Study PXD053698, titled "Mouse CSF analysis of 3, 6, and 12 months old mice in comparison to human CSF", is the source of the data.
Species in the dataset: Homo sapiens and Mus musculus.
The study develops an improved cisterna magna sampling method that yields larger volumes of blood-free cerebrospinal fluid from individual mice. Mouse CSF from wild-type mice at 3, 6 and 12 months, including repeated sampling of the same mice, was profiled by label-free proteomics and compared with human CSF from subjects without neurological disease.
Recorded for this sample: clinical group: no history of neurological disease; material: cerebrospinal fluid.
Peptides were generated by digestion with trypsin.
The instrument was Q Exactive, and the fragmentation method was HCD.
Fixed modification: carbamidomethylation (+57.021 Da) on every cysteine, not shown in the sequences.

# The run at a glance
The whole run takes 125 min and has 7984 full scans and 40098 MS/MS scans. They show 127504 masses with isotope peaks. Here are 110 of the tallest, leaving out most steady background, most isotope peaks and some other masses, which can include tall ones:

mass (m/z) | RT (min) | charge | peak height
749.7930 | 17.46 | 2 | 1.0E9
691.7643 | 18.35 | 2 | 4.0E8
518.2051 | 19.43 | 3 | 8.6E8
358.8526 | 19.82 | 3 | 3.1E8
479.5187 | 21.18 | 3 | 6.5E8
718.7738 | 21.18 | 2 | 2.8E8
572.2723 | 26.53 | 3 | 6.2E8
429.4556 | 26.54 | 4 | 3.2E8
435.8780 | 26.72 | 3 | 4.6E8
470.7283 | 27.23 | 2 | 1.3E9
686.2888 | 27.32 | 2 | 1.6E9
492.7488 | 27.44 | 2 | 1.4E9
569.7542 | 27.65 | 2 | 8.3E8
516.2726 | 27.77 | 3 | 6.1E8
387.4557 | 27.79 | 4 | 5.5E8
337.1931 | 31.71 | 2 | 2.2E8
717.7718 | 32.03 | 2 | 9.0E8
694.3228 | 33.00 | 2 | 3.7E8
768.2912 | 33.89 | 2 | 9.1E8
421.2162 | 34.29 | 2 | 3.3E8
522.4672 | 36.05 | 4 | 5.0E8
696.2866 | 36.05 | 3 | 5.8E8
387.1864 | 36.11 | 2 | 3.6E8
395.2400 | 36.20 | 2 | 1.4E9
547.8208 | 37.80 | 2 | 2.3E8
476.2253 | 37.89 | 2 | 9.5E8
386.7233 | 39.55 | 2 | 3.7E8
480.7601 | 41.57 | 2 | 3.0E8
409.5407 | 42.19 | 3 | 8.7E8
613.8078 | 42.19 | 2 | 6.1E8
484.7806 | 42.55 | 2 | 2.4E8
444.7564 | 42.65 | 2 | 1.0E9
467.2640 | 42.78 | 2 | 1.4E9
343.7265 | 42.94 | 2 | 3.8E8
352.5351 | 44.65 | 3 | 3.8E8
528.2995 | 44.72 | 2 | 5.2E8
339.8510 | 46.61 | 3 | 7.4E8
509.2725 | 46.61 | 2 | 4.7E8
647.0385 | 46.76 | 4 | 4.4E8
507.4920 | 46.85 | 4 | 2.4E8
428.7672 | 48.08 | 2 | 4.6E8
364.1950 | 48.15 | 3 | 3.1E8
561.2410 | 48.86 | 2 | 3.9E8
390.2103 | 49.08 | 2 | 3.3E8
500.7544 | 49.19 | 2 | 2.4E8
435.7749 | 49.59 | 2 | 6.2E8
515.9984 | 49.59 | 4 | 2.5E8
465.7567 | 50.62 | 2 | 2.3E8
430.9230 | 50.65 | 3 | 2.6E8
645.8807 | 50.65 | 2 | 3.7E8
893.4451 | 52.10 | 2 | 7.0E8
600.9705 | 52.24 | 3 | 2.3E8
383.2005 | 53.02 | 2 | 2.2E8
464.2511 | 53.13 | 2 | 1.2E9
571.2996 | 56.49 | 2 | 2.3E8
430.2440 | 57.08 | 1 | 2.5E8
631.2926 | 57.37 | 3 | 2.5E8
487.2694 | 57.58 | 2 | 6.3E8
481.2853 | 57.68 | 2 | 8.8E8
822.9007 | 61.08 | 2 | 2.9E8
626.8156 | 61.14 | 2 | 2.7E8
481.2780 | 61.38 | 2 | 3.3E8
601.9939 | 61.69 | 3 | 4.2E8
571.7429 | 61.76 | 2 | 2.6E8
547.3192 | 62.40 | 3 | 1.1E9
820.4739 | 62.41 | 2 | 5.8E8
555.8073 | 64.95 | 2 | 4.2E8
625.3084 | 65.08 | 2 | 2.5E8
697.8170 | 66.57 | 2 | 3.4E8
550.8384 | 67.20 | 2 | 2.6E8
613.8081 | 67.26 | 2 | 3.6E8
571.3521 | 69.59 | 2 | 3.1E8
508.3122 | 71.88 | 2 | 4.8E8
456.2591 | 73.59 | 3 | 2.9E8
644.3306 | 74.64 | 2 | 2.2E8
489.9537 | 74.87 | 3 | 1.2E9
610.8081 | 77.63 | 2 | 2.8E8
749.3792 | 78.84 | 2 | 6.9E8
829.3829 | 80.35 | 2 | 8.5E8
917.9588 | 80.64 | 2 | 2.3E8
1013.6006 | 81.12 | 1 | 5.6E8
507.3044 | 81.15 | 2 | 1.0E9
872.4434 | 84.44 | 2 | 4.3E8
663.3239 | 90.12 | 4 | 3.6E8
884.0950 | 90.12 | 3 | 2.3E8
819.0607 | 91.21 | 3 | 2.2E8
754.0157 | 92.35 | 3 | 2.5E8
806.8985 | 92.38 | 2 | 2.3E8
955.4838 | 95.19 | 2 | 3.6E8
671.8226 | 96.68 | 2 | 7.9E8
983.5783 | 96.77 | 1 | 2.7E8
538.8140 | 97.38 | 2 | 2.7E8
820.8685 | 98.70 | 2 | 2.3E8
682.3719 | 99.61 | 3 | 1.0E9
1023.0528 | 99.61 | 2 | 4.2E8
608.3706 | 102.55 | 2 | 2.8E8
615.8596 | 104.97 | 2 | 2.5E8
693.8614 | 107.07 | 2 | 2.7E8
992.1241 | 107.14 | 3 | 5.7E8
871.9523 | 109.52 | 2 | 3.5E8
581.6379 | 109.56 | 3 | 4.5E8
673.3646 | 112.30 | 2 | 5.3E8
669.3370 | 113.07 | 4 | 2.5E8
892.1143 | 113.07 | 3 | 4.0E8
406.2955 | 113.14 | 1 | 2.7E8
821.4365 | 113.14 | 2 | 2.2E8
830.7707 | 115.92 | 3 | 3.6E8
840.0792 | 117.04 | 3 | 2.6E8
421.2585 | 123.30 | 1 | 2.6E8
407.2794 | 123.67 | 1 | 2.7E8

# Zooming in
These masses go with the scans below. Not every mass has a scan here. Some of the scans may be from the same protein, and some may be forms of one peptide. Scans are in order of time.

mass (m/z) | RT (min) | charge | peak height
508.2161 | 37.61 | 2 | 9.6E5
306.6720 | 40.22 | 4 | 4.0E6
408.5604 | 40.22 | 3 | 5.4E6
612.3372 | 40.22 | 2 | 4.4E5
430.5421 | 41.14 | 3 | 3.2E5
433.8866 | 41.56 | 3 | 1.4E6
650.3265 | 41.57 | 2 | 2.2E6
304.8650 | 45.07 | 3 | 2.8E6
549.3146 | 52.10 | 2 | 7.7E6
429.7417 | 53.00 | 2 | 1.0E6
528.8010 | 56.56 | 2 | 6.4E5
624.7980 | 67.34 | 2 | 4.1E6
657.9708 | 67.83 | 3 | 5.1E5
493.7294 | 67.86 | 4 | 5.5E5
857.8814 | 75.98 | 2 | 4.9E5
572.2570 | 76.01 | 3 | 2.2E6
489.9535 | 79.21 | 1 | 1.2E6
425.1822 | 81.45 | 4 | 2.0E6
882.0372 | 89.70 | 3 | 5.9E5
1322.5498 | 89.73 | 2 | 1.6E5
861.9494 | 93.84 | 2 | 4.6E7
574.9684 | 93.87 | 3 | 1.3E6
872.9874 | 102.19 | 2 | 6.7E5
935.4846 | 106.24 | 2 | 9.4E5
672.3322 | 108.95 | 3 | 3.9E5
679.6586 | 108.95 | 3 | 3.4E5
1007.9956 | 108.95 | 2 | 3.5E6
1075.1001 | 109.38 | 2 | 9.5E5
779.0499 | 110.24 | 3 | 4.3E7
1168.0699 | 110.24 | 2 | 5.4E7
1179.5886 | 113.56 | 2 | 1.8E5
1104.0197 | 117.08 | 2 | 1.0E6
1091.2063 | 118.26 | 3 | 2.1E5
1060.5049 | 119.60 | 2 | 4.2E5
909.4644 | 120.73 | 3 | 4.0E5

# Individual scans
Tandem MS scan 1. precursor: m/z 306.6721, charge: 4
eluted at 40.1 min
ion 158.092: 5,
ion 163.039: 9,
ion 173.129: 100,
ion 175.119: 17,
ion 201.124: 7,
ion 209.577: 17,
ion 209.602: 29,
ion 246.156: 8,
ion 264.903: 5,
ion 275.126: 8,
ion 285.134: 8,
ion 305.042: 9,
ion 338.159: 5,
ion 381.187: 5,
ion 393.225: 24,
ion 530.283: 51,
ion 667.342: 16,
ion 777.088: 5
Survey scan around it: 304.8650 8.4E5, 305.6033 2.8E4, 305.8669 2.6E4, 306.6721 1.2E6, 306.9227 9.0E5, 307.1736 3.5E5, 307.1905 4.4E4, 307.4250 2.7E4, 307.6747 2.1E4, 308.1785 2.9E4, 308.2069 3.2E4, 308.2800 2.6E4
Fragment ions: [(175.119, "y1 +R"), (246.156, "y2 +A"), (393.225, "y3 +F"), (530.283, "y4 +H"), (667.342, "y5 +H"), (201.124, "b2 +IS"), (158.092, "y1-NH3"), (173.129, "a2"), (275.126, "int HH"), (285.134, "int HF"), (381.187, "int SGVH")]
First choice: ISLSGVHHFAR - near certain, 99%
From: Calsyntenin-1 (CLSTN1, O94985)

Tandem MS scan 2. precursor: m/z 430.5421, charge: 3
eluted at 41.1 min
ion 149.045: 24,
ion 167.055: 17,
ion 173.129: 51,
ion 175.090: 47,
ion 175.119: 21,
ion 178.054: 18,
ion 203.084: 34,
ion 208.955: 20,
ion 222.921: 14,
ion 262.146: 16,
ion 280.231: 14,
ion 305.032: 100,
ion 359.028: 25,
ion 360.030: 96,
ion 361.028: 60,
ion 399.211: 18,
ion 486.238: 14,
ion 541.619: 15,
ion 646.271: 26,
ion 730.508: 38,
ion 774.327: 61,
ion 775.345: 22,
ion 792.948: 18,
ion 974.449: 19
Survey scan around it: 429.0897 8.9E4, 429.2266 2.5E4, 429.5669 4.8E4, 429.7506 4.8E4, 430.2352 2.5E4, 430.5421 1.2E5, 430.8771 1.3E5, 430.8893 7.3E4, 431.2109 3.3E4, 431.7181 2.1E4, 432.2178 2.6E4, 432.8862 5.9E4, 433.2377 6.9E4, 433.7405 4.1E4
Fragment ions: [(175.119, "y1 +R"), (262.146, "y2 +S"), (399.211, "y3 +H"), (486.238, "y4 +S"), (646.271, "y5 +C"), (774.327, "y7 +GA"), (974.449, "y9 +SL"), (203.084, "b2 +AM"), (175.090, "a2")]
First choice: AMLSLGACSHSR - near certain, 99%
From: Kallistatin (SERPINA4, P29622)

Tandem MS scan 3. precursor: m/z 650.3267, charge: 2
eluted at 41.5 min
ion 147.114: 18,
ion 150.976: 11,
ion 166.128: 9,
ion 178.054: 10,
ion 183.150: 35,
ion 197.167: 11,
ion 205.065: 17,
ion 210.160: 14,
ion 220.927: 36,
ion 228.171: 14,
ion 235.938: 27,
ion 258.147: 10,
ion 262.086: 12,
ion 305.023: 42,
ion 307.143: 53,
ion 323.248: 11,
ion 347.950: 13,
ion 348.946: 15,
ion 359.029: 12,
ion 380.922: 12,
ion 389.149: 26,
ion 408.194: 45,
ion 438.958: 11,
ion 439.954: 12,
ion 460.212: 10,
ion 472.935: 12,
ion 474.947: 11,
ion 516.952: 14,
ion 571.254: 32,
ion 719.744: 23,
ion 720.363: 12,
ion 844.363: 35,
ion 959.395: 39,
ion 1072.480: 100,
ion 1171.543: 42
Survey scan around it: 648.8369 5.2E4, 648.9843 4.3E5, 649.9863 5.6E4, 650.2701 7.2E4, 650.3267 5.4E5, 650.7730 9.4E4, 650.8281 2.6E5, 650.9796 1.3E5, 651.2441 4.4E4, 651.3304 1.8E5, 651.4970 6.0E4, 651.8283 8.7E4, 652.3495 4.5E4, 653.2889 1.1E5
Fragment ions: [(147.114, "y1 +K"), (307.143, "y2 +C"), (408.194, "y3 +T"), (571.254, "y4 +Y"), (844.363, "y6 +CL"), (959.395, "y7 +D"), (1072.480, "y8 +I"), (1171.543, "y9 +V"), (228.171, "b2 +KV"), (210.160, "b2-H2O"), (323.248, "b3-H2O"), (262.086, "int TC"), (389.149, "int IDC")]
First choice: KVIDCLYTCK - near certain, 99%
From: Calsyntenin-1 (CLSTN1, O94985)

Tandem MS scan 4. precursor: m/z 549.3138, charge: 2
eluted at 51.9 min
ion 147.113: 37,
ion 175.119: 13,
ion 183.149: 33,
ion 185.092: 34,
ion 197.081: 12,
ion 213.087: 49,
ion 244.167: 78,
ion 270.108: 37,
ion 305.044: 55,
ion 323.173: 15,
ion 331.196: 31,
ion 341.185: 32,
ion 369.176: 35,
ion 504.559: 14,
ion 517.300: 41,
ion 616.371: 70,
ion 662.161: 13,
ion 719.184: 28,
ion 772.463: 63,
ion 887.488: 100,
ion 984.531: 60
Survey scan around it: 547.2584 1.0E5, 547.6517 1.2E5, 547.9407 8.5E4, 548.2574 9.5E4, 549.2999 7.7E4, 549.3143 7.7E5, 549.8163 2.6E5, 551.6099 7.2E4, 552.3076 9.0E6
Fragment ions: [(147.113, "y1 +K"), (244.167, "y2 +P"), (331.196, "y3 +S"), (517.300, "y5 +SV"), (616.371, "y6 +V"), (772.463, "y8 +GV"), (887.488, "y9 +D"), (984.531, "y10 +P"), (183.149, "a2"), (185.092, "int SP"), (213.087, "int PD"), (270.108, "int PDG"), (369.176, "int PDGV")]
First choice: IPDGVVSVSPK - near certain, 99%
From: Calsyntenin-1 (CLSTN1, O94985)

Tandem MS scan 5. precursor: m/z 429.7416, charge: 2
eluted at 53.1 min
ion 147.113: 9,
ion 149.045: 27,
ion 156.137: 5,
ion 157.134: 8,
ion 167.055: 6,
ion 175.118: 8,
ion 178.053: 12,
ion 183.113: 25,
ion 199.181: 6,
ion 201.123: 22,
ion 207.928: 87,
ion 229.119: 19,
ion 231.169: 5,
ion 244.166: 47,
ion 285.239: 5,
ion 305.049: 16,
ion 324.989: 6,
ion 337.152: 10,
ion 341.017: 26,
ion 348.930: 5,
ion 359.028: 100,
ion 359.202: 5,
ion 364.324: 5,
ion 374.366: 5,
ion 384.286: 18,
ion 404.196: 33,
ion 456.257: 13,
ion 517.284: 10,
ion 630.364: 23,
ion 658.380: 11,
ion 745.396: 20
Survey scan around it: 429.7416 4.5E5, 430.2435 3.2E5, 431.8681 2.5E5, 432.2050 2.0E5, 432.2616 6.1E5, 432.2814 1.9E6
Fragment ions: [(147.113, "y1 +K"), (244.166, "y2 +P"), (404.196, "y3 +C"), (517.284, "y4 +I"), (630.364, "y5 +I"), (745.396, "y6 +D"), (229.119, "b2 +LD"), (201.123, "a2")]
First choice: LDIICPK - near certain, 99%
From: Ephrin-B2 (EFNB2, P52799)

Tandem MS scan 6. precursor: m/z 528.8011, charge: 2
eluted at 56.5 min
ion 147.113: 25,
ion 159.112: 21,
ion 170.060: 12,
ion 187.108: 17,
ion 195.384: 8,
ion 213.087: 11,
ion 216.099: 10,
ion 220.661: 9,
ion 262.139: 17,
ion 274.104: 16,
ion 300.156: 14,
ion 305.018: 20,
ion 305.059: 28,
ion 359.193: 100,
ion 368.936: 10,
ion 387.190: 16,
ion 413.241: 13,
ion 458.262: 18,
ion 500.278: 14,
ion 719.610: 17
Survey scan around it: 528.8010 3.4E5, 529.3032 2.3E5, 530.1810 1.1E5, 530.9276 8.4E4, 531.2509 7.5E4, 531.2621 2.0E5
Fragment ions: none made
First choice: no peptide assigned

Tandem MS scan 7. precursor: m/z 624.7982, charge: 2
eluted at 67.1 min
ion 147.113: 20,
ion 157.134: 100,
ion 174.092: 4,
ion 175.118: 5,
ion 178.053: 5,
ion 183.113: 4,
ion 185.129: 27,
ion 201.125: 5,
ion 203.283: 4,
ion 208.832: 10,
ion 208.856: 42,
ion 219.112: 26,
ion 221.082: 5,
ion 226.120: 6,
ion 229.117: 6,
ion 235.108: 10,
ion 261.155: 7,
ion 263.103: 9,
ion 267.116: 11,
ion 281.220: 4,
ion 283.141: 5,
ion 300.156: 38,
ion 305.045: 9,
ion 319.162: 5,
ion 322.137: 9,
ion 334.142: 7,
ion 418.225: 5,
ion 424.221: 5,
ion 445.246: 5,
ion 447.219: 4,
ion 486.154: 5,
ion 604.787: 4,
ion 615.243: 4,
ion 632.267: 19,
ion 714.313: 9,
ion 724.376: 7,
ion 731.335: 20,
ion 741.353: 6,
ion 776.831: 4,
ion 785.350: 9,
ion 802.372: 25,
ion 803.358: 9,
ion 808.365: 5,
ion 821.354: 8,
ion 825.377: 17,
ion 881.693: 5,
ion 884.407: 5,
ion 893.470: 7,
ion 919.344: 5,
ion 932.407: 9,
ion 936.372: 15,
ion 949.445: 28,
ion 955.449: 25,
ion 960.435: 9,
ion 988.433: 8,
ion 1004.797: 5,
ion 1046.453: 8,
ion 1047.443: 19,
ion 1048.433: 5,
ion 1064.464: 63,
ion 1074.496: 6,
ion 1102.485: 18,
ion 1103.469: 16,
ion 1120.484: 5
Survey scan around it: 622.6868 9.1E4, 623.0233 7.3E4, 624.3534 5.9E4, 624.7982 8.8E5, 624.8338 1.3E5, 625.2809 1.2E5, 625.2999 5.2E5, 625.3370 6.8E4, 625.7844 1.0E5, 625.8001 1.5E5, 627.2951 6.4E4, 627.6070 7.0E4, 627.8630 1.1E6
Fragment ions: [(147.113, "y1 +K"), (261.155, "y2 +N"), (424.221, "y3 +Y"), (632.267, "y5 +GE[+21.9819]"), (731.335, "y6 +V"), (802.372, "y7 +A"), (949.445, "y8 +F"), (1064.464, "y9 +D"), (185.129, "b2 +AL"), (300.156, "b3 +D"), (447.219, "b4 +F"), (825.377, "b8"), (988.433, "b9 +Y"), (1102.485, "b10 +N"), (615.243, "y5-NH3"), (714.313, "y6-NH3"), (785.350, "y7-NH3"), (932.407, "y8-NH3"), (1046.453, "y9-H2O"), (1047.443, "y9-NH3"), (157.134, "a2"), (1074.496, "a10"), (201.125, "int LD-CO"), (219.112, "int FA"), (229.117, "int LD"), (235.108, "int DF-CO"), (263.103, "int DF"), (334.142, "int DFA")]
First choice: ALDFAVGEYNK, carrying a sodium ion in place of a proton (+21.982 Da) at an undetermined site - very likely, 90%
From: Cystatin-C (CST3, P01034)

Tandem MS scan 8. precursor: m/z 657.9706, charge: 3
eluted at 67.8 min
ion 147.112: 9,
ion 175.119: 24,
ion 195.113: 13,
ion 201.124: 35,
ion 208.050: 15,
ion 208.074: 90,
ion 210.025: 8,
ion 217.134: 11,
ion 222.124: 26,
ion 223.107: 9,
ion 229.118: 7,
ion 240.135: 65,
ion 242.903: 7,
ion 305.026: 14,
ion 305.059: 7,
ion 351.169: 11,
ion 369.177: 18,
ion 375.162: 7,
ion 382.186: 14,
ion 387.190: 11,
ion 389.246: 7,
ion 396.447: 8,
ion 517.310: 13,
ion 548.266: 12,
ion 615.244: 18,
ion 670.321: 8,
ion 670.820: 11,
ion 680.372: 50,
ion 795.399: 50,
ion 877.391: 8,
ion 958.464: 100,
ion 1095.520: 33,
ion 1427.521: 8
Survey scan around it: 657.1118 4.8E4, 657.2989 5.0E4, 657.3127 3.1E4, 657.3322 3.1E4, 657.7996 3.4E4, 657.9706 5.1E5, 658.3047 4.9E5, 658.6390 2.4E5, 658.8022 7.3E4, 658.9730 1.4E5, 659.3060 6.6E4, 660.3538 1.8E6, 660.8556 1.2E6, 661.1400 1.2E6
Fragment ions: [(175.119, "y1 +R"), (389.246, "y3 +TL"), (517.310, "y4 +Q"), (680.372, "y5 +Y"), (795.399, "y6 +D"), (958.464, "y7 +Y"), (1095.520, "y8 +H"), (548.266, "y8++"), (670.321, "y10++ +PF"), (387.190, "b3 +EKE"), (240.135, "b2-H2O"), (369.177, "b3-H2O"), (615.244, "b5-H2O"), (382.186, "int PFH"), (670.820, "y10++ isotope")]
First choice: EKEMDPFHYDYQTLR - near certain, 99%
From: FXYD domain-containing ion transport regulator 6 (FXYD6, Q9H0Q3)

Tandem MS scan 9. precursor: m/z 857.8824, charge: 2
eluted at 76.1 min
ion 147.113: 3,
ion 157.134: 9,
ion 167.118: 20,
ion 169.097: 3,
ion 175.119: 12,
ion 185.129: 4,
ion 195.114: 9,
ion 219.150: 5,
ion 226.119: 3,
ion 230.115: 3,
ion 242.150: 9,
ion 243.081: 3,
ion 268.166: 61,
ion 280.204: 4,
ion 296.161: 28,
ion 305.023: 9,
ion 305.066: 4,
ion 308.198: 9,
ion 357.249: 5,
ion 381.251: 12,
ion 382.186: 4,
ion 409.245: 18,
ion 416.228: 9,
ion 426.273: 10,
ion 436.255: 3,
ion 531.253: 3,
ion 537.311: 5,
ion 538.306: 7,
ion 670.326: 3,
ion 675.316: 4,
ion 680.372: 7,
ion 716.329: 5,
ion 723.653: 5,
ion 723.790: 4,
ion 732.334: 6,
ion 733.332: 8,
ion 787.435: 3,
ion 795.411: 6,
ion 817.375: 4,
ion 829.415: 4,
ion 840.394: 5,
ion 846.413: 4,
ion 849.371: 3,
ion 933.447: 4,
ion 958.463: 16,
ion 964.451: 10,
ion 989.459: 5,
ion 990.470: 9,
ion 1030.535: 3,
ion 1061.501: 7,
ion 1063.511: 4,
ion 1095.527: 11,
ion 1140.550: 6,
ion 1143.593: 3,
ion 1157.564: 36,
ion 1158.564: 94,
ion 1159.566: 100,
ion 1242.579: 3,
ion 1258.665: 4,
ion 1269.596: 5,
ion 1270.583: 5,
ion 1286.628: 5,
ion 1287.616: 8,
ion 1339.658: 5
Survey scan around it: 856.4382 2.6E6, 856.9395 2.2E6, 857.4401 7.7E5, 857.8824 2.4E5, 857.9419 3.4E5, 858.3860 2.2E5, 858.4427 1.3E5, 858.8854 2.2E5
Relative to scan 8, the neutral mass is about 257.14 Da lighter. Shared peaks include that scan's y1, y5, y6, y7, y8 and y10++.
Fragment ions: [(175.119, "y1 +R"), (680.372, "y5"), (795.411, "y6 +D"), (958.463, "y7 +Y"), (1095.527, "y8 +H"), (1242.579, "y9 +F"), (1339.658, "y10 +P"), (670.326, "y10++"), (243.081, "b2-H2O"), (849.371, "p-NH3++")]
First choice: EMDPFHYDYQTLR - very likely, 90%
From: FXYD domain-containing ion transport regulator 6 (FXYD6, Q9H0Q3)

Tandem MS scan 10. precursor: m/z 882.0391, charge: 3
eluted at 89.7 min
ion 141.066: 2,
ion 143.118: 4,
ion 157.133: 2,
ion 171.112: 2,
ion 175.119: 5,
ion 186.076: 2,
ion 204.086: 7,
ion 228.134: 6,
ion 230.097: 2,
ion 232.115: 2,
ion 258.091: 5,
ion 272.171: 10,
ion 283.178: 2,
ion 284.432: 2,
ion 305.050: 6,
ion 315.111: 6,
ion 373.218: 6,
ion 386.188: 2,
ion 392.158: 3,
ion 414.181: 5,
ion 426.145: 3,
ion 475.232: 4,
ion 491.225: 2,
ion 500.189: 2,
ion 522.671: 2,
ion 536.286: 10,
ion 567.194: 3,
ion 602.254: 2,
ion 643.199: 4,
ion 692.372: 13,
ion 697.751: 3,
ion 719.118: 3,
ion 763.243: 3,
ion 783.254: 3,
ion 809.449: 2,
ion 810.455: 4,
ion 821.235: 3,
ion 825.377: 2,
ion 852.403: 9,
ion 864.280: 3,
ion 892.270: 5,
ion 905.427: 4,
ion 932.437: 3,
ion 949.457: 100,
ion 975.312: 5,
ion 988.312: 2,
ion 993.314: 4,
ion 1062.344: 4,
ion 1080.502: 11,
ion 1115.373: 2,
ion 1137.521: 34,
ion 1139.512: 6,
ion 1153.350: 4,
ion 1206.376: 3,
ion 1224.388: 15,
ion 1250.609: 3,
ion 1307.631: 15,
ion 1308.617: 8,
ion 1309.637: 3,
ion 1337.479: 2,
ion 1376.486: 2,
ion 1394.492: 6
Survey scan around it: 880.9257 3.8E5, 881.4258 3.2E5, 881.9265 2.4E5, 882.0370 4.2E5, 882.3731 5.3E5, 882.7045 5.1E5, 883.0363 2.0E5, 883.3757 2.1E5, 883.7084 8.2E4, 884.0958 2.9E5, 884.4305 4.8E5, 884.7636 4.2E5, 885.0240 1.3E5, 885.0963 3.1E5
Fragment ions: [(175.119, "y1 +R"), (272.171, "y2 +P"), (373.218, "y3 +T"), (536.286, "y4 +Y"), (692.372, "y6 +GV"), (852.403, "y7 +C"), (949.457, "y8 +P"), (475.232, "y8++"), (1080.502, "y9 +M"), (1137.521, "y10 +G"), (1250.609, "y11 +L"), (1307.631, "y12 +G"), (821.235, "b7"), (892.270, "b8 +A"), (993.314, "b9 +T"), (1153.350, "b10 +C"), (1224.388, "b11 +A"), (1337.479, "b12 +L"), (1394.492, "b13 +G"), (932.437, "y8-NH3"), (426.145, "b4-H2O"), (643.199, "b6-H2O"), (975.312, "b9-H2O"), (1206.376, "b11-H2O"), (1376.486, "b13-H2O"), (864.280, "a8"), (143.118, "int LG-CO"), (171.112, "int LG"), (228.134, "int GLG"), (230.097, "int PC-CO"), (258.091, "int PC"), (315.111, "int PGC"), (414.181, "int PCGV")]
First choice: EPGCGCCATCALGLGMPCGVYTPR - near certain, 99%
From: Insulin-like growth factor-binding protein 4 (IGFBP4, P22692)

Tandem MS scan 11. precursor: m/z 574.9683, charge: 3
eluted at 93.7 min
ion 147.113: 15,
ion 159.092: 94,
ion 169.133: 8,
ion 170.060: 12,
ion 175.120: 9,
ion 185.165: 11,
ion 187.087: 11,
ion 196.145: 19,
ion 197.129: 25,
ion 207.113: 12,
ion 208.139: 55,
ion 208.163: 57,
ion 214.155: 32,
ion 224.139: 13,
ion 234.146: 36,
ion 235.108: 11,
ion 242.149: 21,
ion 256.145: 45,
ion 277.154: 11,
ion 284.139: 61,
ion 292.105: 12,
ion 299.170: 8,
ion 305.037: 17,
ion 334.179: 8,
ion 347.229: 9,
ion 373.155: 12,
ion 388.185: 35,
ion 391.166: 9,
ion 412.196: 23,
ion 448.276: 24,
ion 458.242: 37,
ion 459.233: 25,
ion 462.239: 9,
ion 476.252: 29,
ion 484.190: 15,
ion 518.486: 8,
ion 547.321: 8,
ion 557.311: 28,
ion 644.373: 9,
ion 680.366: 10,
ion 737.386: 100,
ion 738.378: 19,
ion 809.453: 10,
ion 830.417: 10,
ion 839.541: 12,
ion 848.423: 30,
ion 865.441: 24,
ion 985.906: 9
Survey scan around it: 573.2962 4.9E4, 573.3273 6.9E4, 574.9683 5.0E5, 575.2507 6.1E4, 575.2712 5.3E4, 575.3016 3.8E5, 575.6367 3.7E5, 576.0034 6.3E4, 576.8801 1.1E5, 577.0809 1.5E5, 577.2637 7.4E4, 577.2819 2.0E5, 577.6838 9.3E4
Fragment ions: [(147.113, "y1 +K"), (234.146, "y2 +S"), (347.229, "y3 +L"), (448.276, "y4 +T"), (680.366, "y6 +TM"), (737.386, "y7 +G"), (865.441, "y8 +Q"), (242.149, "b2 +QI"), (476.252, "b4 +YA"), (848.423, "y8-NH3"), (224.139, "b2-H2O"), (388.185, "b3-NH3"), (458.242, "b4-H2O"), (557.311, "b5-H2O"), (214.155, "a2"), (169.133, "int VP-CO"), (197.129, "int VP"), (207.113, "int YA-CO"), (235.108, "int YA"), (256.145, "int PW-CO"), (277.154, "int IY"), (284.139, "int PW"), (334.179, "int YAV"), (391.166, "int GTMT"), (412.196, "int PWQ"), (159.092, "immonium W")]
First choice: QIYAVPWQGTMTLSK - near certain, 99%
From: Cystatin-C (CST3, P01034)

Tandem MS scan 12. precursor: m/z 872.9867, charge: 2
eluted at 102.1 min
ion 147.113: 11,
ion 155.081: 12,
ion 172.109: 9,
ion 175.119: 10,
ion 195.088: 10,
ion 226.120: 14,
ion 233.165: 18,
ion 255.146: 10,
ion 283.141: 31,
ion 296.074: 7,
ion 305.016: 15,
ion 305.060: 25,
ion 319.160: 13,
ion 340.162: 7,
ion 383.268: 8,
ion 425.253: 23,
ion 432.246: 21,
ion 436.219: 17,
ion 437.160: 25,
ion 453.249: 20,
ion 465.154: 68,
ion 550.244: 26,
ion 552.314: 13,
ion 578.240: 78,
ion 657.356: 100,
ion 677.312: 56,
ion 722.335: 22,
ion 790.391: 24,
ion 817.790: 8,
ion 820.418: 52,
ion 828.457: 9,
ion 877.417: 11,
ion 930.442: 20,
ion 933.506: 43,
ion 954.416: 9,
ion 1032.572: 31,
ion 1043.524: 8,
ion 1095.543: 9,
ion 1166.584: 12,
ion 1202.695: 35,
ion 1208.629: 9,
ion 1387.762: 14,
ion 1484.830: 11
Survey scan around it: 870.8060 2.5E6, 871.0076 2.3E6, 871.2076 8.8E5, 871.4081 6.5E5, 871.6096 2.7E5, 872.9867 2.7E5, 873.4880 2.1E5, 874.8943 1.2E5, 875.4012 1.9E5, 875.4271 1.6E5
Fragment ions: [(147.113, "y1 +K"), (319.160, "y3 +GD"), (432.246, "y4 +I"), (657.356, "y6 +PQ"), (820.418, "y7 +Y"), (933.506, "y8 +L"), (1032.572, "y9 +V"), (1202.695, "y11 +GL"), (1387.762, "y13 +GQ"), (1484.830, "y14 +P"), (233.165, "a2"), (283.141, "int PGQ"), (340.162, "int PGQG"), (383.268, "int GLVL"), (453.249, "int PGQGL"), (552.314, "int PGQGLV")]
First choice: FLPGQGLVLYPQIGDK - near certain, 99%
From: Ephrin-B2 (EFNB2, P52799)

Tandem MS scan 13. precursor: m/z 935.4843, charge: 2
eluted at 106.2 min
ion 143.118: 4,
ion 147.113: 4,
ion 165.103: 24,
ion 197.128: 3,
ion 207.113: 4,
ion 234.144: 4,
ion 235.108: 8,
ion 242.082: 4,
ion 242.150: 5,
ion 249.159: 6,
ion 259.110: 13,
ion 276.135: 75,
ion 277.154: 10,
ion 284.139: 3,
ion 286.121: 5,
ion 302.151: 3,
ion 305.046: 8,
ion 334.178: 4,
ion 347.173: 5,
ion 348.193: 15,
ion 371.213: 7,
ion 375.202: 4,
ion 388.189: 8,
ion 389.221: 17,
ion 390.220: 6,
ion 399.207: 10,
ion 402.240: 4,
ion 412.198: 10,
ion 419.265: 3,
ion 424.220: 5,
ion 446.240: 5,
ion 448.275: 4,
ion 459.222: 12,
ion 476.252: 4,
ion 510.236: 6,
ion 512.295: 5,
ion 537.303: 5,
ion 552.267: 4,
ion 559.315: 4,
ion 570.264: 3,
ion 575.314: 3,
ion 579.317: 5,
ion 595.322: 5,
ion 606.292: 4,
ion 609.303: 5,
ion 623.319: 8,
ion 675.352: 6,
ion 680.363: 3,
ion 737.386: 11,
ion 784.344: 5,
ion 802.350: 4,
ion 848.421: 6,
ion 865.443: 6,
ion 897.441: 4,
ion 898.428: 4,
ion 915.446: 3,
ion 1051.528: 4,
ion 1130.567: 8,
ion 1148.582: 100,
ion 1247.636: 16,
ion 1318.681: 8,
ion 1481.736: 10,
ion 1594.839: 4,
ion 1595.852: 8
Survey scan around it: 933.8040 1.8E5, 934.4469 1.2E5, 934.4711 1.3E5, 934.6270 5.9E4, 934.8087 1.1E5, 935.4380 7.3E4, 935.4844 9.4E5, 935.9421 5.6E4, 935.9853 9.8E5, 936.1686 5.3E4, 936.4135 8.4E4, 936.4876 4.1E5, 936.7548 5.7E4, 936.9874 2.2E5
Compared with scan 11, the neutral mass is about 147.07 Da heavier. The peaks in common include that scan's y1, y2, y4, y6, y7 and y8. Shifted by that mass: scan 11's b2 to 389.221 (b3 here), b4 to 623.319 (b5 here).
Fragment ions: [(147.113, "y1 +K"), (234.144, "y2 +S"), (448.275, "y4 +TL"), (579.317, "y5 +M"), (680.363, "y6 +T"), (737.386, "y7 +G"), (865.443, "y8 +Q"), (1051.528, "y9 +W"), (1148.582, "y10 +P"), (1247.636, "y11 +V"), (1318.681, "y12 +A"), (1481.736, "y13 +Y"), (1594.839, "y14 +I"), (276.135, "b2 +FQ"), (389.221, "b3 +I"), (623.319, "b5 +YA"), (848.421, "y8-NH3"), (424.220, "y8-H2O++"), (1130.567, "y10-H2O"), (259.110, "b2-NH3"), (371.213, "b3-H2O"), (606.292, "b5-NH3"), (595.322, "a5"), (197.128, "int VP"), (207.113, "int YA-CO"), (235.108, "int YA"), (242.150, "int QI"), (249.159, "int IY-CO"), (277.154, "int IY"), (284.139, "int PW"), (334.178, "int YAV"), (348.193, "int IYA"), (412.198, "int PWQ"), (476.252, "int QIYA"), (570.264, "int PWQGT"), (1595.852, "y14 isotope")]
First choice: FQIYAVPWQGTMTLSK - near certain, 99%
From: Cystatin-C (CST3, P01034)

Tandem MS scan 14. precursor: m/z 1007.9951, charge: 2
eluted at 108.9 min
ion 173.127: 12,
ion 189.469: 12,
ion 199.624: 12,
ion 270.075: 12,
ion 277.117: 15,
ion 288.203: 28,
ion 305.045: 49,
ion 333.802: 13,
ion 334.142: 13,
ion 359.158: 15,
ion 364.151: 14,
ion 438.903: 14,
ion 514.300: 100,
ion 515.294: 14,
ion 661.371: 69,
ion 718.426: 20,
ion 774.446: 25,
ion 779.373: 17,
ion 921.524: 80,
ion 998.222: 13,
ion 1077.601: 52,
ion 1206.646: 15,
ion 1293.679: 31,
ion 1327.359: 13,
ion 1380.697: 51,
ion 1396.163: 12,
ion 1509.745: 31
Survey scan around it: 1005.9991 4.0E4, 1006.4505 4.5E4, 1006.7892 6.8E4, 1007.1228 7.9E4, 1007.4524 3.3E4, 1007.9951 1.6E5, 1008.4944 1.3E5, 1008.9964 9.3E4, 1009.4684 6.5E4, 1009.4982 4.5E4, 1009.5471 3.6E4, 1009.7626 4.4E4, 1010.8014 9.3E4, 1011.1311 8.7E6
Fragment ions: [(288.203, "y2 +LR"), (514.300, "y4 +PE"), (661.371, "y5 +F"), (774.446, "y6 +L"), (921.524, "y7 +F"), (1077.601, "y9 +GV"), (1206.646, "y10 +E"), (1293.679, "y11 +S"), (1380.697, "y12 +S"), (1509.745, "y13 +E"), (359.158, "b4"), (277.117, "int EF"), (364.151, "int SEF")]
First choice: AASEFESSEGVFLFPELR - near certain, 99%
From: Calsyntenin-1 (CLSTN1, O94985)

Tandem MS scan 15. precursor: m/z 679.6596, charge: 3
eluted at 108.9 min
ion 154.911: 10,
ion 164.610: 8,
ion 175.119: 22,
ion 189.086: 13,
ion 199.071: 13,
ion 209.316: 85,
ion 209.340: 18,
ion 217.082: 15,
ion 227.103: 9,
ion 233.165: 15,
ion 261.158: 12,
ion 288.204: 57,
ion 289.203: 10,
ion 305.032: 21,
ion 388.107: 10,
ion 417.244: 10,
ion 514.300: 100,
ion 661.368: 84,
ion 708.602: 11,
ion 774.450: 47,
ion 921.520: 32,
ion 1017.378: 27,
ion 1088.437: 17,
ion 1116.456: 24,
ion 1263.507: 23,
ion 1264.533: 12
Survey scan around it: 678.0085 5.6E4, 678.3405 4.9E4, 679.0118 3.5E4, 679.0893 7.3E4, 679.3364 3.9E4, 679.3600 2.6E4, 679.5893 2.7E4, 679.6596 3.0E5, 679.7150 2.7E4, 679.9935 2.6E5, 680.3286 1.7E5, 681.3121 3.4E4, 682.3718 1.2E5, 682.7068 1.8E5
Fragment ions: [(175.119, "y1 +R"), (288.204, "y2 +L"), (417.244, "y3 +E"), (514.300, "y4 +P"), (661.368, "y5 +F"), (774.450, "y6 +L"), (921.520, "y7 +F"), (1017.378, "b10"), (1116.456, "b11 +V"), (1263.507, "b12 +F"), (189.086, "int ES-CO"), (199.071, "int ES-H2O"), (217.082, "int ES"), (227.103, "int PE"), (233.165, "int FL-CO"), (261.158, "int FL")]
First choice: AASEFESSEGVFLFPELR plus a sodium ion in place of a proton (+21.982 Da), site not determined - toss-up, 40%
From: Calsyntenin-1 (CLSTN1, O94985), if the peptide is right

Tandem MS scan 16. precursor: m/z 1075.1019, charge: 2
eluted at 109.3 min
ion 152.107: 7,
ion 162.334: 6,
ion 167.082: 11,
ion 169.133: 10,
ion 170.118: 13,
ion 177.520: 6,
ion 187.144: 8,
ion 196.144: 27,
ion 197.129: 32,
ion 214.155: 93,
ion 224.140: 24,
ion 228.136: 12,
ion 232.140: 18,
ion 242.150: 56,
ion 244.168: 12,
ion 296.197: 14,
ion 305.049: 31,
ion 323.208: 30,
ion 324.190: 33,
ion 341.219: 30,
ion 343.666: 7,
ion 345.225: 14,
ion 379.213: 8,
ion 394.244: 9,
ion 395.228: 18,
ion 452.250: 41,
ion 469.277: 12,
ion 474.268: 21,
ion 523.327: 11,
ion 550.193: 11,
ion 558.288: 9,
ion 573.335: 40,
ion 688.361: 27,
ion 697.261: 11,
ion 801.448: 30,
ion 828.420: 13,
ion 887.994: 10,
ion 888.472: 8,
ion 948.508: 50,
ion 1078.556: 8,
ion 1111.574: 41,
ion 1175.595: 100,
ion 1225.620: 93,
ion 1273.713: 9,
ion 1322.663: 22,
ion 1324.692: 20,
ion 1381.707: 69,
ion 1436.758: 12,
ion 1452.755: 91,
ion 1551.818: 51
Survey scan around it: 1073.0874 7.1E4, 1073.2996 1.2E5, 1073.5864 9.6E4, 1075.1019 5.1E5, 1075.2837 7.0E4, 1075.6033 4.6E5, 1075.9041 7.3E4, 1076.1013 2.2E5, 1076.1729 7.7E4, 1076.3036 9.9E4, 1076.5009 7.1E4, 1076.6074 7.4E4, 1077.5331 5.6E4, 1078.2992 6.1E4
Fragment ions: [(232.140, "y2 +GR"), (345.225, "y3 +L"), (474.268, "y4 +E"), (573.335, "y5 +V"), (688.361, "y6 +D"), (801.448, "y7 +L"), (948.508, "y8 +F"), (1111.574, "y9 +Y"), (1225.620, "y10 +N"), (1324.692, "y11 +V"), (1381.707, "y12 +G"), (1452.755, "y13 +A"), (1551.818, "y14 +V"), (888.472, "y16-NH3++"), (214.155, "int QI-CO"), (228.136, "int VAG"), (242.150, "int QI"), (341.219, "int QIV")]
First choice: ARKQIVAGVNYFLDVELGR picked at isotope +1 - near certain, 99%
From: Cystatin-C (CST3, P01034)

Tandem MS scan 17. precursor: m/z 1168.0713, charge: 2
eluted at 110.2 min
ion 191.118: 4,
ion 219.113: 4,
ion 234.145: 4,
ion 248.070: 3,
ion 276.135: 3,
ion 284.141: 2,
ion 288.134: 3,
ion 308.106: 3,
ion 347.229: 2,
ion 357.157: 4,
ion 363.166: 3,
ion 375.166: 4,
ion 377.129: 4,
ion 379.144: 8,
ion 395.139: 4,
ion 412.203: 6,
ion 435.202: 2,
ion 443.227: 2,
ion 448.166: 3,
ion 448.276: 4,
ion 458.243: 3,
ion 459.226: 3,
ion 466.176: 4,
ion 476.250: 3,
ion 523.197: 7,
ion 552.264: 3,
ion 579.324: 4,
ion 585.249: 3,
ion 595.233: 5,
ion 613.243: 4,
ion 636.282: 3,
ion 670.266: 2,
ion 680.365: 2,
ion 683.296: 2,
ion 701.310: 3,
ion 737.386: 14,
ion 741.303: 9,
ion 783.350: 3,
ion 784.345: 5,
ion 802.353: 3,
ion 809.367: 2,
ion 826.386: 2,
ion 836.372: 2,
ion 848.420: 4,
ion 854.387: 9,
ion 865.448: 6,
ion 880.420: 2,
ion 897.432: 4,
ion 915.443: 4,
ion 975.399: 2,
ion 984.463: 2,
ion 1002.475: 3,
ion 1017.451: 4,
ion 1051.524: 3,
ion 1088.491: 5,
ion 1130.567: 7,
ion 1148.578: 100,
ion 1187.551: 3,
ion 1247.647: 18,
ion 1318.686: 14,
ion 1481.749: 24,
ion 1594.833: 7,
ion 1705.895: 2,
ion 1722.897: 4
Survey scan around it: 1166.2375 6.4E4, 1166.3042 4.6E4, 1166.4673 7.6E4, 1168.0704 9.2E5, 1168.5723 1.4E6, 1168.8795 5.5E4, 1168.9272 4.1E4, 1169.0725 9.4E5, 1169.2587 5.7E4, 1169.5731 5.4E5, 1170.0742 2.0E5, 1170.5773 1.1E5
Relative to scan 13, this peptide measures about 465.17 Da heavier. Recurring here: scan 13's y7, y8, y9, y10, y11, y12, y13 and y14. Shifted by that mass: that scan's b2 to 741.303 (b6 here), b3 to 854.387 (b7 here), b5 to 1088.491 (b9 here).
Fragment ions: [(234.145, "y2 +SK"), (347.229, "y3 +L"), (448.276, "y4 +T"), (680.365, "y6 +TM"), (737.386, "y7 +G"), (865.448, "y8 +Q"), (1051.524, "y9 +W"), (1148.578, "y10 +P"), (1247.647, "y11 +V"), (1318.686, "y12 +A"), (1481.749, "y13 +Y"), (1594.833, "y14 +I"), (1722.897, "y15 +Q"), (219.113, "b2 +AF"), (379.144, "b3 +C"), (466.176, "b4 +S"), (613.243, "b5 +F"), (741.303, "b6 +Q"), (854.387, "b7 +I"), (1017.451, "b8 +Y"), (1088.491, "b9 +A"), (1187.551, "b10 +V"), (848.420, "y8-NH3"), (1130.567, "y10-H2O"), (448.166, "b4-H2O"), (595.233, "b5-H2O"), (836.372, "b7-H2O"), (191.118, "a2"), (585.249, "a5"), (248.070, "int CS"), (276.135, "int FQ"), (284.141, "int PW"), (308.106, "int FC"), (363.166, "int SFQ"), (377.129, "int FCS-H2O"), (395.139, "int FCS"), (476.250, "int SFQI"), (523.197, "int CSFQ"), (701.310, "int PWQGTM")]
First choice: AFCSFQIYAVPWQGTMTLSK - near certain, 99%
From: Cystatin-C (CST3, P01034)

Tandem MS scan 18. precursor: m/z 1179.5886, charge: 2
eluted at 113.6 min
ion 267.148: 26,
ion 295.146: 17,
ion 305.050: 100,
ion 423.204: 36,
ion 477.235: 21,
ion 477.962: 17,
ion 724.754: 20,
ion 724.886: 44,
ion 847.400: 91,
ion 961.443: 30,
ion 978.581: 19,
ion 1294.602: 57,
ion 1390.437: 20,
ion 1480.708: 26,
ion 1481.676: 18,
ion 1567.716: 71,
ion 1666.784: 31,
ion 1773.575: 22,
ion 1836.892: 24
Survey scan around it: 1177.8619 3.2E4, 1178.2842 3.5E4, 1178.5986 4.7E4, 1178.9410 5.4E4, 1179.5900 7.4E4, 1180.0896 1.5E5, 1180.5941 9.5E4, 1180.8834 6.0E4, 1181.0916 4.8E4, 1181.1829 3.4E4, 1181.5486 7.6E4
Fragment ions: [(477.235, "y5"), (847.400, "y8 +PCL"), (961.443, "y9 +N"), (1294.602, "y12 +GLY"), (1480.708, "y13 +W"), (1567.716, "y14 +S"), (1666.784, "y15 +V"), (1836.892, "y17 +GL"), (295.146, "b2 +FF"), (423.204, "b3 +Q"), (267.148, "a2")]
First choice: FFQVGLVSWGLYNPCLGSADK - near certain, 99%
From: Complement C2 (C2, P06681)

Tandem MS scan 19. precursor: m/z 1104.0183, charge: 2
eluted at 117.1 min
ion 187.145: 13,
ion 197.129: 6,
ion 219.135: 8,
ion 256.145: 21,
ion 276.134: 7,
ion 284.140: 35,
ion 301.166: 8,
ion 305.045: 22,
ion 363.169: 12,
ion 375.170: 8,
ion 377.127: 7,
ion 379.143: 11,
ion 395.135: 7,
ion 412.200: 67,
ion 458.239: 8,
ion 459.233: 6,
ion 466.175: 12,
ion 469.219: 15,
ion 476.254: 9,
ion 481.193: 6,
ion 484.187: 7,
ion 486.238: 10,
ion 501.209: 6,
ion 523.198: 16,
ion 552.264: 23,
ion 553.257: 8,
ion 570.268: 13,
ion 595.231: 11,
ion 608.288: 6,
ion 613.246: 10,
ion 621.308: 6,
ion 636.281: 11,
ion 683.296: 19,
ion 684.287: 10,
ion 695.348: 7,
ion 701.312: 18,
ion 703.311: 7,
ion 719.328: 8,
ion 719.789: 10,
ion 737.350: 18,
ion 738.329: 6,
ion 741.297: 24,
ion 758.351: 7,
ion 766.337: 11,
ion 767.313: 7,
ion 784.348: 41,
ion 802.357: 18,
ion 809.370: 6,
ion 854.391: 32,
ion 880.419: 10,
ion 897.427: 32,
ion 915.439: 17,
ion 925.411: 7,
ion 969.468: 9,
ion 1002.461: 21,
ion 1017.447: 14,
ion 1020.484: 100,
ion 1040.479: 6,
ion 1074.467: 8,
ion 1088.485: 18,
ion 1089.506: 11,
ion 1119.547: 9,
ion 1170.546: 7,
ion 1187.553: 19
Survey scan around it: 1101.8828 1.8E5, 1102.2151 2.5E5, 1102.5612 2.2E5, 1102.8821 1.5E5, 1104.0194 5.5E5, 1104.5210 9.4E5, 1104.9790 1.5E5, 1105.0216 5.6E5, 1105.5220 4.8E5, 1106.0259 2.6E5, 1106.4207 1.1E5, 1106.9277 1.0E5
Compared with scan 17, this peptide measures about 128.11 Da lighter. Shared peaks include scan 17's b3, b4, b5, b6, b7, b8, b9 and b10. Shifted by that mass: that scan's y6 to 552.264 (y5 here), y8 to 737.350 (y7 here), y10 to 1020.484 (y9 here), y11 to 1119.547 (y10 here).
Fragment ions: [(219.135, "y2 +LS"), (552.264, "y5 +TMT"), (737.350, "y7 +QG"), (1020.484, "y9 +PW"), (1119.547, "y10 +V"), (379.143, "b3 +AFC"), (466.175, "b4 +S"), (613.246, "b5 +F"), (741.297, "b6 +Q"), (854.391, "b7 +I"), (1017.447, "b8 +Y"), (1088.485, "b9 +A"), (1187.553, "b10 +V"), (1002.461, "y9-H2O"), (595.231, "b5-H2O"), (363.169, "int SFQ"), (377.127, "int FCS-H2O"), (395.135, "int FCS"), (412.200, "int PWQ"), (469.219, "int PWQG"), (523.198, "int CSFQ"), (570.268, "int PWQGT")]
First choice: AFCSFQIYAVPWQGTMTLS - near certain, 99%
From: Cystatin-C (CST3, P01034)

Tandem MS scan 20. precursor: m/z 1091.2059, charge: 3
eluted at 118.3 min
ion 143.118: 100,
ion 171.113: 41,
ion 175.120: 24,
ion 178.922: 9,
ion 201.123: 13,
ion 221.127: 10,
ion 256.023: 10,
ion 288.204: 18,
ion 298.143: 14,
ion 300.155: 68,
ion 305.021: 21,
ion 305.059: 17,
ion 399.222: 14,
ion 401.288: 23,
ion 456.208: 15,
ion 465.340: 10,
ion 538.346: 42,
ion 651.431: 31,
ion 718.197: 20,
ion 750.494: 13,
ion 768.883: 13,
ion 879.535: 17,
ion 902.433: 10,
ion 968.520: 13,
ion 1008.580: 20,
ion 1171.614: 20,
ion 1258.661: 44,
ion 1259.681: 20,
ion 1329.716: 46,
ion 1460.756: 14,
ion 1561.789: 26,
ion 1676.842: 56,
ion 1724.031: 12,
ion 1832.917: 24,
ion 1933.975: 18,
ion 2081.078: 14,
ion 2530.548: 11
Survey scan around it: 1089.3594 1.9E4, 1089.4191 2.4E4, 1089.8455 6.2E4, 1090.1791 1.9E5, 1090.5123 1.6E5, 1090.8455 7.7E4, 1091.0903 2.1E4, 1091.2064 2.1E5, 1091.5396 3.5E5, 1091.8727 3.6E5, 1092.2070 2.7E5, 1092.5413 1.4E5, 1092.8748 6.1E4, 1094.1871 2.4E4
Fragment ions: [(175.120, "y1 +R"), (288.204, "y2 +L"), (401.288, "y3 +L"), (538.346, "y4 +H"), (651.431, "y5 +L"), (750.494, "y6 +V"), (879.535, "y7 +E"), (1008.580, "y8 +E"), (1258.661, "y10 +SY"), (1329.716, "y11 +A"), (1460.756, "y12 +M"), (1561.789, "y13 +T"), (1676.842, "y14 +D"), (1832.917, "y16 +GV"), (1933.975, "y17 +T"), (2081.078, "y18 +F"), (171.113, "b2 +GI"), (300.155, "b3 +E"), (399.222, "b4 +V"), (902.433, "b9"), (143.118, "a2")]
First choice: GIEVSSSELGMTFTGVDTMASYEEVLHLLR - near certain, 99%
From: Calsyntenin-1 (CLSTN1, O94985)

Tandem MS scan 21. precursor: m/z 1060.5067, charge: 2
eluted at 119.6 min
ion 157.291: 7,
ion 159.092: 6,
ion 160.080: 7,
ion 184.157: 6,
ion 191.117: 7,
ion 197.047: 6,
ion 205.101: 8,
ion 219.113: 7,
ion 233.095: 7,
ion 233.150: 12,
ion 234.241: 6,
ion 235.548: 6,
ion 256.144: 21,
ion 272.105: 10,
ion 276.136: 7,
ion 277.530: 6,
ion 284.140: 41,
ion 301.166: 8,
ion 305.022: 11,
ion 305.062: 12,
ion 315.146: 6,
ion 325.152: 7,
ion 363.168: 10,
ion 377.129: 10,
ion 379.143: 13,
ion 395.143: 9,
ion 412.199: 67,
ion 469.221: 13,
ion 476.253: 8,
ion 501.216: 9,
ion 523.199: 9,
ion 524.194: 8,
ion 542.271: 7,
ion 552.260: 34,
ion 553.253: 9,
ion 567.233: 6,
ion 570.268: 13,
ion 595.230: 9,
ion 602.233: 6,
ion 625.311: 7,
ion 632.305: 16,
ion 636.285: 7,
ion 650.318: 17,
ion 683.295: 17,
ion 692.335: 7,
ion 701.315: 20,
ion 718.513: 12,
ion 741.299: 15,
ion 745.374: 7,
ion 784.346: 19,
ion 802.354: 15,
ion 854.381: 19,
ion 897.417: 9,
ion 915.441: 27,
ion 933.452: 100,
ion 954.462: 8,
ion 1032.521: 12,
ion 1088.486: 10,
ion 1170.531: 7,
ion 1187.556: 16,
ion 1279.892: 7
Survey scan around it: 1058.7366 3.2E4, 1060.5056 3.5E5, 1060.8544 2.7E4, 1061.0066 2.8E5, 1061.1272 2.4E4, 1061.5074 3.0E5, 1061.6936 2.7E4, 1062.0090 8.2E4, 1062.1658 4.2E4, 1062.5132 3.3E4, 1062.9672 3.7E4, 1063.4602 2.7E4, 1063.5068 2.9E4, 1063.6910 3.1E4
Relative to scan 19, the neutral mass is about 87.02 Da lighter. Shared peaks include that scan's b3, b6, b7, b9 and b10. Moved by the same mass: that scan's y7 to 650.318 (y6 here), y9 to 933.452 (y8 here), y10 to 1032.521 (y9 here).
Fragment ions: [(233.150, "y2 +TL"), (650.318, "y6"), (933.452, "y8 +PW"), (1032.521, "y9 +V"), (219.113, "b2 +AF"), (379.143, "b3 +C"), (741.299, "b6 +SFQ"), (854.381, "b7 +I"), (1088.486, "b9 +YA"), (1187.556, "b10 +V"), (632.305, "y6-H2O"), (915.441, "y8-H2O"), (595.230, "b5-H2O"), (1170.531, "b10-NH3"), (191.117, "a2"), (363.168, "int SFQ"), (412.199, "int PWQ"), (469.221, "int PWQG"), (476.253, "int SFQI"), (523.199, "int CSFQ"), (570.268, "int PWQGT"), (159.092, "immonium W")]
First choice: AFCSFQIYAVPWQGTMTL - very likely, 90%
From: Cystatin-C (CST3, P01034)

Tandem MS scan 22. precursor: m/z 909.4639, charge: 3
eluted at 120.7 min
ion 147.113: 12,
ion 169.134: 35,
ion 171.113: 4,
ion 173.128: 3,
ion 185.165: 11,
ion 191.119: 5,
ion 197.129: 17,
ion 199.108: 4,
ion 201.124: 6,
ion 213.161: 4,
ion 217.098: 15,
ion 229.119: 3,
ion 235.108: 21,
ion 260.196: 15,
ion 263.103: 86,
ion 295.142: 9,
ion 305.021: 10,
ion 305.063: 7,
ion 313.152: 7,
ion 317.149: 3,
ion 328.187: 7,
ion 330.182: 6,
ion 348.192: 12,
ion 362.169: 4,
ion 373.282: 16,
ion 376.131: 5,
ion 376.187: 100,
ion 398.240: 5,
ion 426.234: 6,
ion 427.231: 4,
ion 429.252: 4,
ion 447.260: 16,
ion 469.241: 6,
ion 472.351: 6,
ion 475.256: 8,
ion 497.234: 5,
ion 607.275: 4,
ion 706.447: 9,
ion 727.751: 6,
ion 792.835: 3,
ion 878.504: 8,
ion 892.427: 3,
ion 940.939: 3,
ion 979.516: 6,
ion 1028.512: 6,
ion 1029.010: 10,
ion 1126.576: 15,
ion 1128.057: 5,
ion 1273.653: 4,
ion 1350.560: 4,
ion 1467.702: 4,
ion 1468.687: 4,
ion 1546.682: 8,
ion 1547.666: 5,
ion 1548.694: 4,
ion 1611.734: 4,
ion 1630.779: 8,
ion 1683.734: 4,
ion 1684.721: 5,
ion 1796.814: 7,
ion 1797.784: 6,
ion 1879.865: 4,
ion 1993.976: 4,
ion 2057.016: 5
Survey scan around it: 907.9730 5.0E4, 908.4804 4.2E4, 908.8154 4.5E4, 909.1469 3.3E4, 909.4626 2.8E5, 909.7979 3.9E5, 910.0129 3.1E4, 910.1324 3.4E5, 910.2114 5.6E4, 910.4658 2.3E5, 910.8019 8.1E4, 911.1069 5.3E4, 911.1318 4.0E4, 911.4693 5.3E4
Fragment ions: [(147.113, "y1 +K"), (260.196, "y2 +L"), (373.282, "y3 +I"), (472.351, "y4 +V"), (706.447, "y6 +AY"), (878.504, "y8 +GD"), (1467.702, "y13"), (1630.779, "y14 +Y"), (1028.512, "y18++"), (1126.576, "y20++ +PV"), (263.103, "b2 +FD"), (376.187, "b3 +L"), (475.256, "b4 +V"), (235.108, "a2"), (348.192, "a3"), (447.260, "a4"), (169.134, "int VP-CO"), (171.113, "int PT-CO"), (185.165, "int LV-CO"), (197.129, "int VP"), (199.108, "int PT"), (201.124, "int DL-CO"), (213.161, "int LV"), (229.119, "int DL"), (295.142, "int PTN-H2O"), (313.152, "int PTN"), (328.187, "int DLV"), (426.234, "int PTNL"), (1029.010, "y18++ isotope")]
First choice: FDLVPVPTNLYGDFFTGDAYVILK with a sodium ion in place of a proton (+21.982 Da) (unlocalised) - very likely, 90%
From: Gelsolin (GSN, P06396)

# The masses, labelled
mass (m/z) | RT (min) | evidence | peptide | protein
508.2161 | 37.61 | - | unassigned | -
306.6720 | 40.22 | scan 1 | ISLSGVHHFAR | CLSTN1
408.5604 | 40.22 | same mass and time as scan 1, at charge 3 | ISLSGVHHFAR | CLSTN1
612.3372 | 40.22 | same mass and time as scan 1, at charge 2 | ISLSGVHHFAR | CLSTN1
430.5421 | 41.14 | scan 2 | AMLSLGACSHSR | SERPINA4
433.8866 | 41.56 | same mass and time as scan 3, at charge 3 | KVIDCLYTCK | CLSTN1
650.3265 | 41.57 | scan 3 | KVIDCLYTCK | CLSTN1
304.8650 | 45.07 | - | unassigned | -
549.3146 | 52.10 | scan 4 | IPDGVVSVSPK | CLSTN1
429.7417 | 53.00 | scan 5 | LDIICPK | EFNB2
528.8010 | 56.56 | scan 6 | unassigned | -
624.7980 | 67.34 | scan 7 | ALDFAVGEYNK and a sodium ion in place of a proton (+21.982 Da), position not fixed by the fragments | CST3
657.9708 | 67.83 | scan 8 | EKEMDPFHYDYQTLR | FXYD6
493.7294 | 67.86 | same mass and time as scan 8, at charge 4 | EKEMDPFHYDYQTLR | FXYD6
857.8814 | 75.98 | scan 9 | EMDPFHYDYQTLR | FXYD6
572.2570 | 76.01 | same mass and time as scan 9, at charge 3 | EMDPFHYDYQTLR | FXYD6
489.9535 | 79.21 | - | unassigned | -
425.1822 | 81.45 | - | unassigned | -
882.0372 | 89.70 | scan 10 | EPGCGCCATCALGLGMPCGVYTPR | IGFBP4
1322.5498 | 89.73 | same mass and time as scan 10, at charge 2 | EPGCGCCATCALGLGMPCGVYTPR | IGFBP4
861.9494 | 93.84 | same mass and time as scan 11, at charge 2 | QIYAVPWQGTMTLSK | CST3
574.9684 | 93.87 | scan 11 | QIYAVPWQGTMTLSK | CST3
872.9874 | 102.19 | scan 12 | FLPGQGLVLYPQIGDK | EFNB2
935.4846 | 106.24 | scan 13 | FQIYAVPWQGTMTLSK | CST3
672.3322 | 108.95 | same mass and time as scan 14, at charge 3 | AASEFESSEGVFLFPELR | CLSTN1
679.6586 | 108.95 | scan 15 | AASEFESSEGVFLFPELR plus a sodium ion in place of a proton (+21.982 Da), site not determined (only a guess) | CLSTN1, if the peptide is right
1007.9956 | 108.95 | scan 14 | AASEFESSEGVFLFPELR | CLSTN1
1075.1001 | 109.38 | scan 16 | ARKQIVAGVNYFLDVELGR picked at isotope +1 | CST3
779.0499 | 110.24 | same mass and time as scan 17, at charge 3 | AFCSFQIYAVPWQGTMTLSK | CST3
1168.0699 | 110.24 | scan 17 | AFCSFQIYAVPWQGTMTLSK | CST3
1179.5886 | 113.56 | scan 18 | FFQVGLVSWGLYNPCLGSADK | C2
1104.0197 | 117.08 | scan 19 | AFCSFQIYAVPWQGTMTLS | CST3
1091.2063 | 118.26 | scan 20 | GIEVSSSELGMTFTGVDTMASYEEVLHLLR | CLSTN1
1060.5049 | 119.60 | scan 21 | AFCSFQIYAVPWQGTMTL | CST3
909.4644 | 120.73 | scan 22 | FDLVPVPTNLYGDFFTGDAYVILK and a sodium ion in place of a proton (+21.982 Da), position not fixed by the fragments | GSN

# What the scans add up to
- Scans 1, 3, 4, 14 and 20: 5 peptides of Calsyntenin-1 (CLSTN1, O94985). These scans cover residues 373-383, 553-562, 655-683 and 747-776 of its 981 residues. Scan 15 may belong here too.
- Scans 5 and 12: 2 peptides of Ephrin-B2 (EFNB2, P52799). These scans cover residues 42-64 of its 333 residues.
- Scans 7, 11, 13, 16, 17, 19 and 21: 7 peptides of Cystatin-C (CST3, P01034). These scans cover residues 52-62, 78-96 and 121-140 of its 146 residues.
- Scans 8 and 9: 2 peptides of FXYD domain-containing ion transport regulator 6 (FXYD6, Q9H0Q3). These scans cover residues 24-38 of its 95 residues.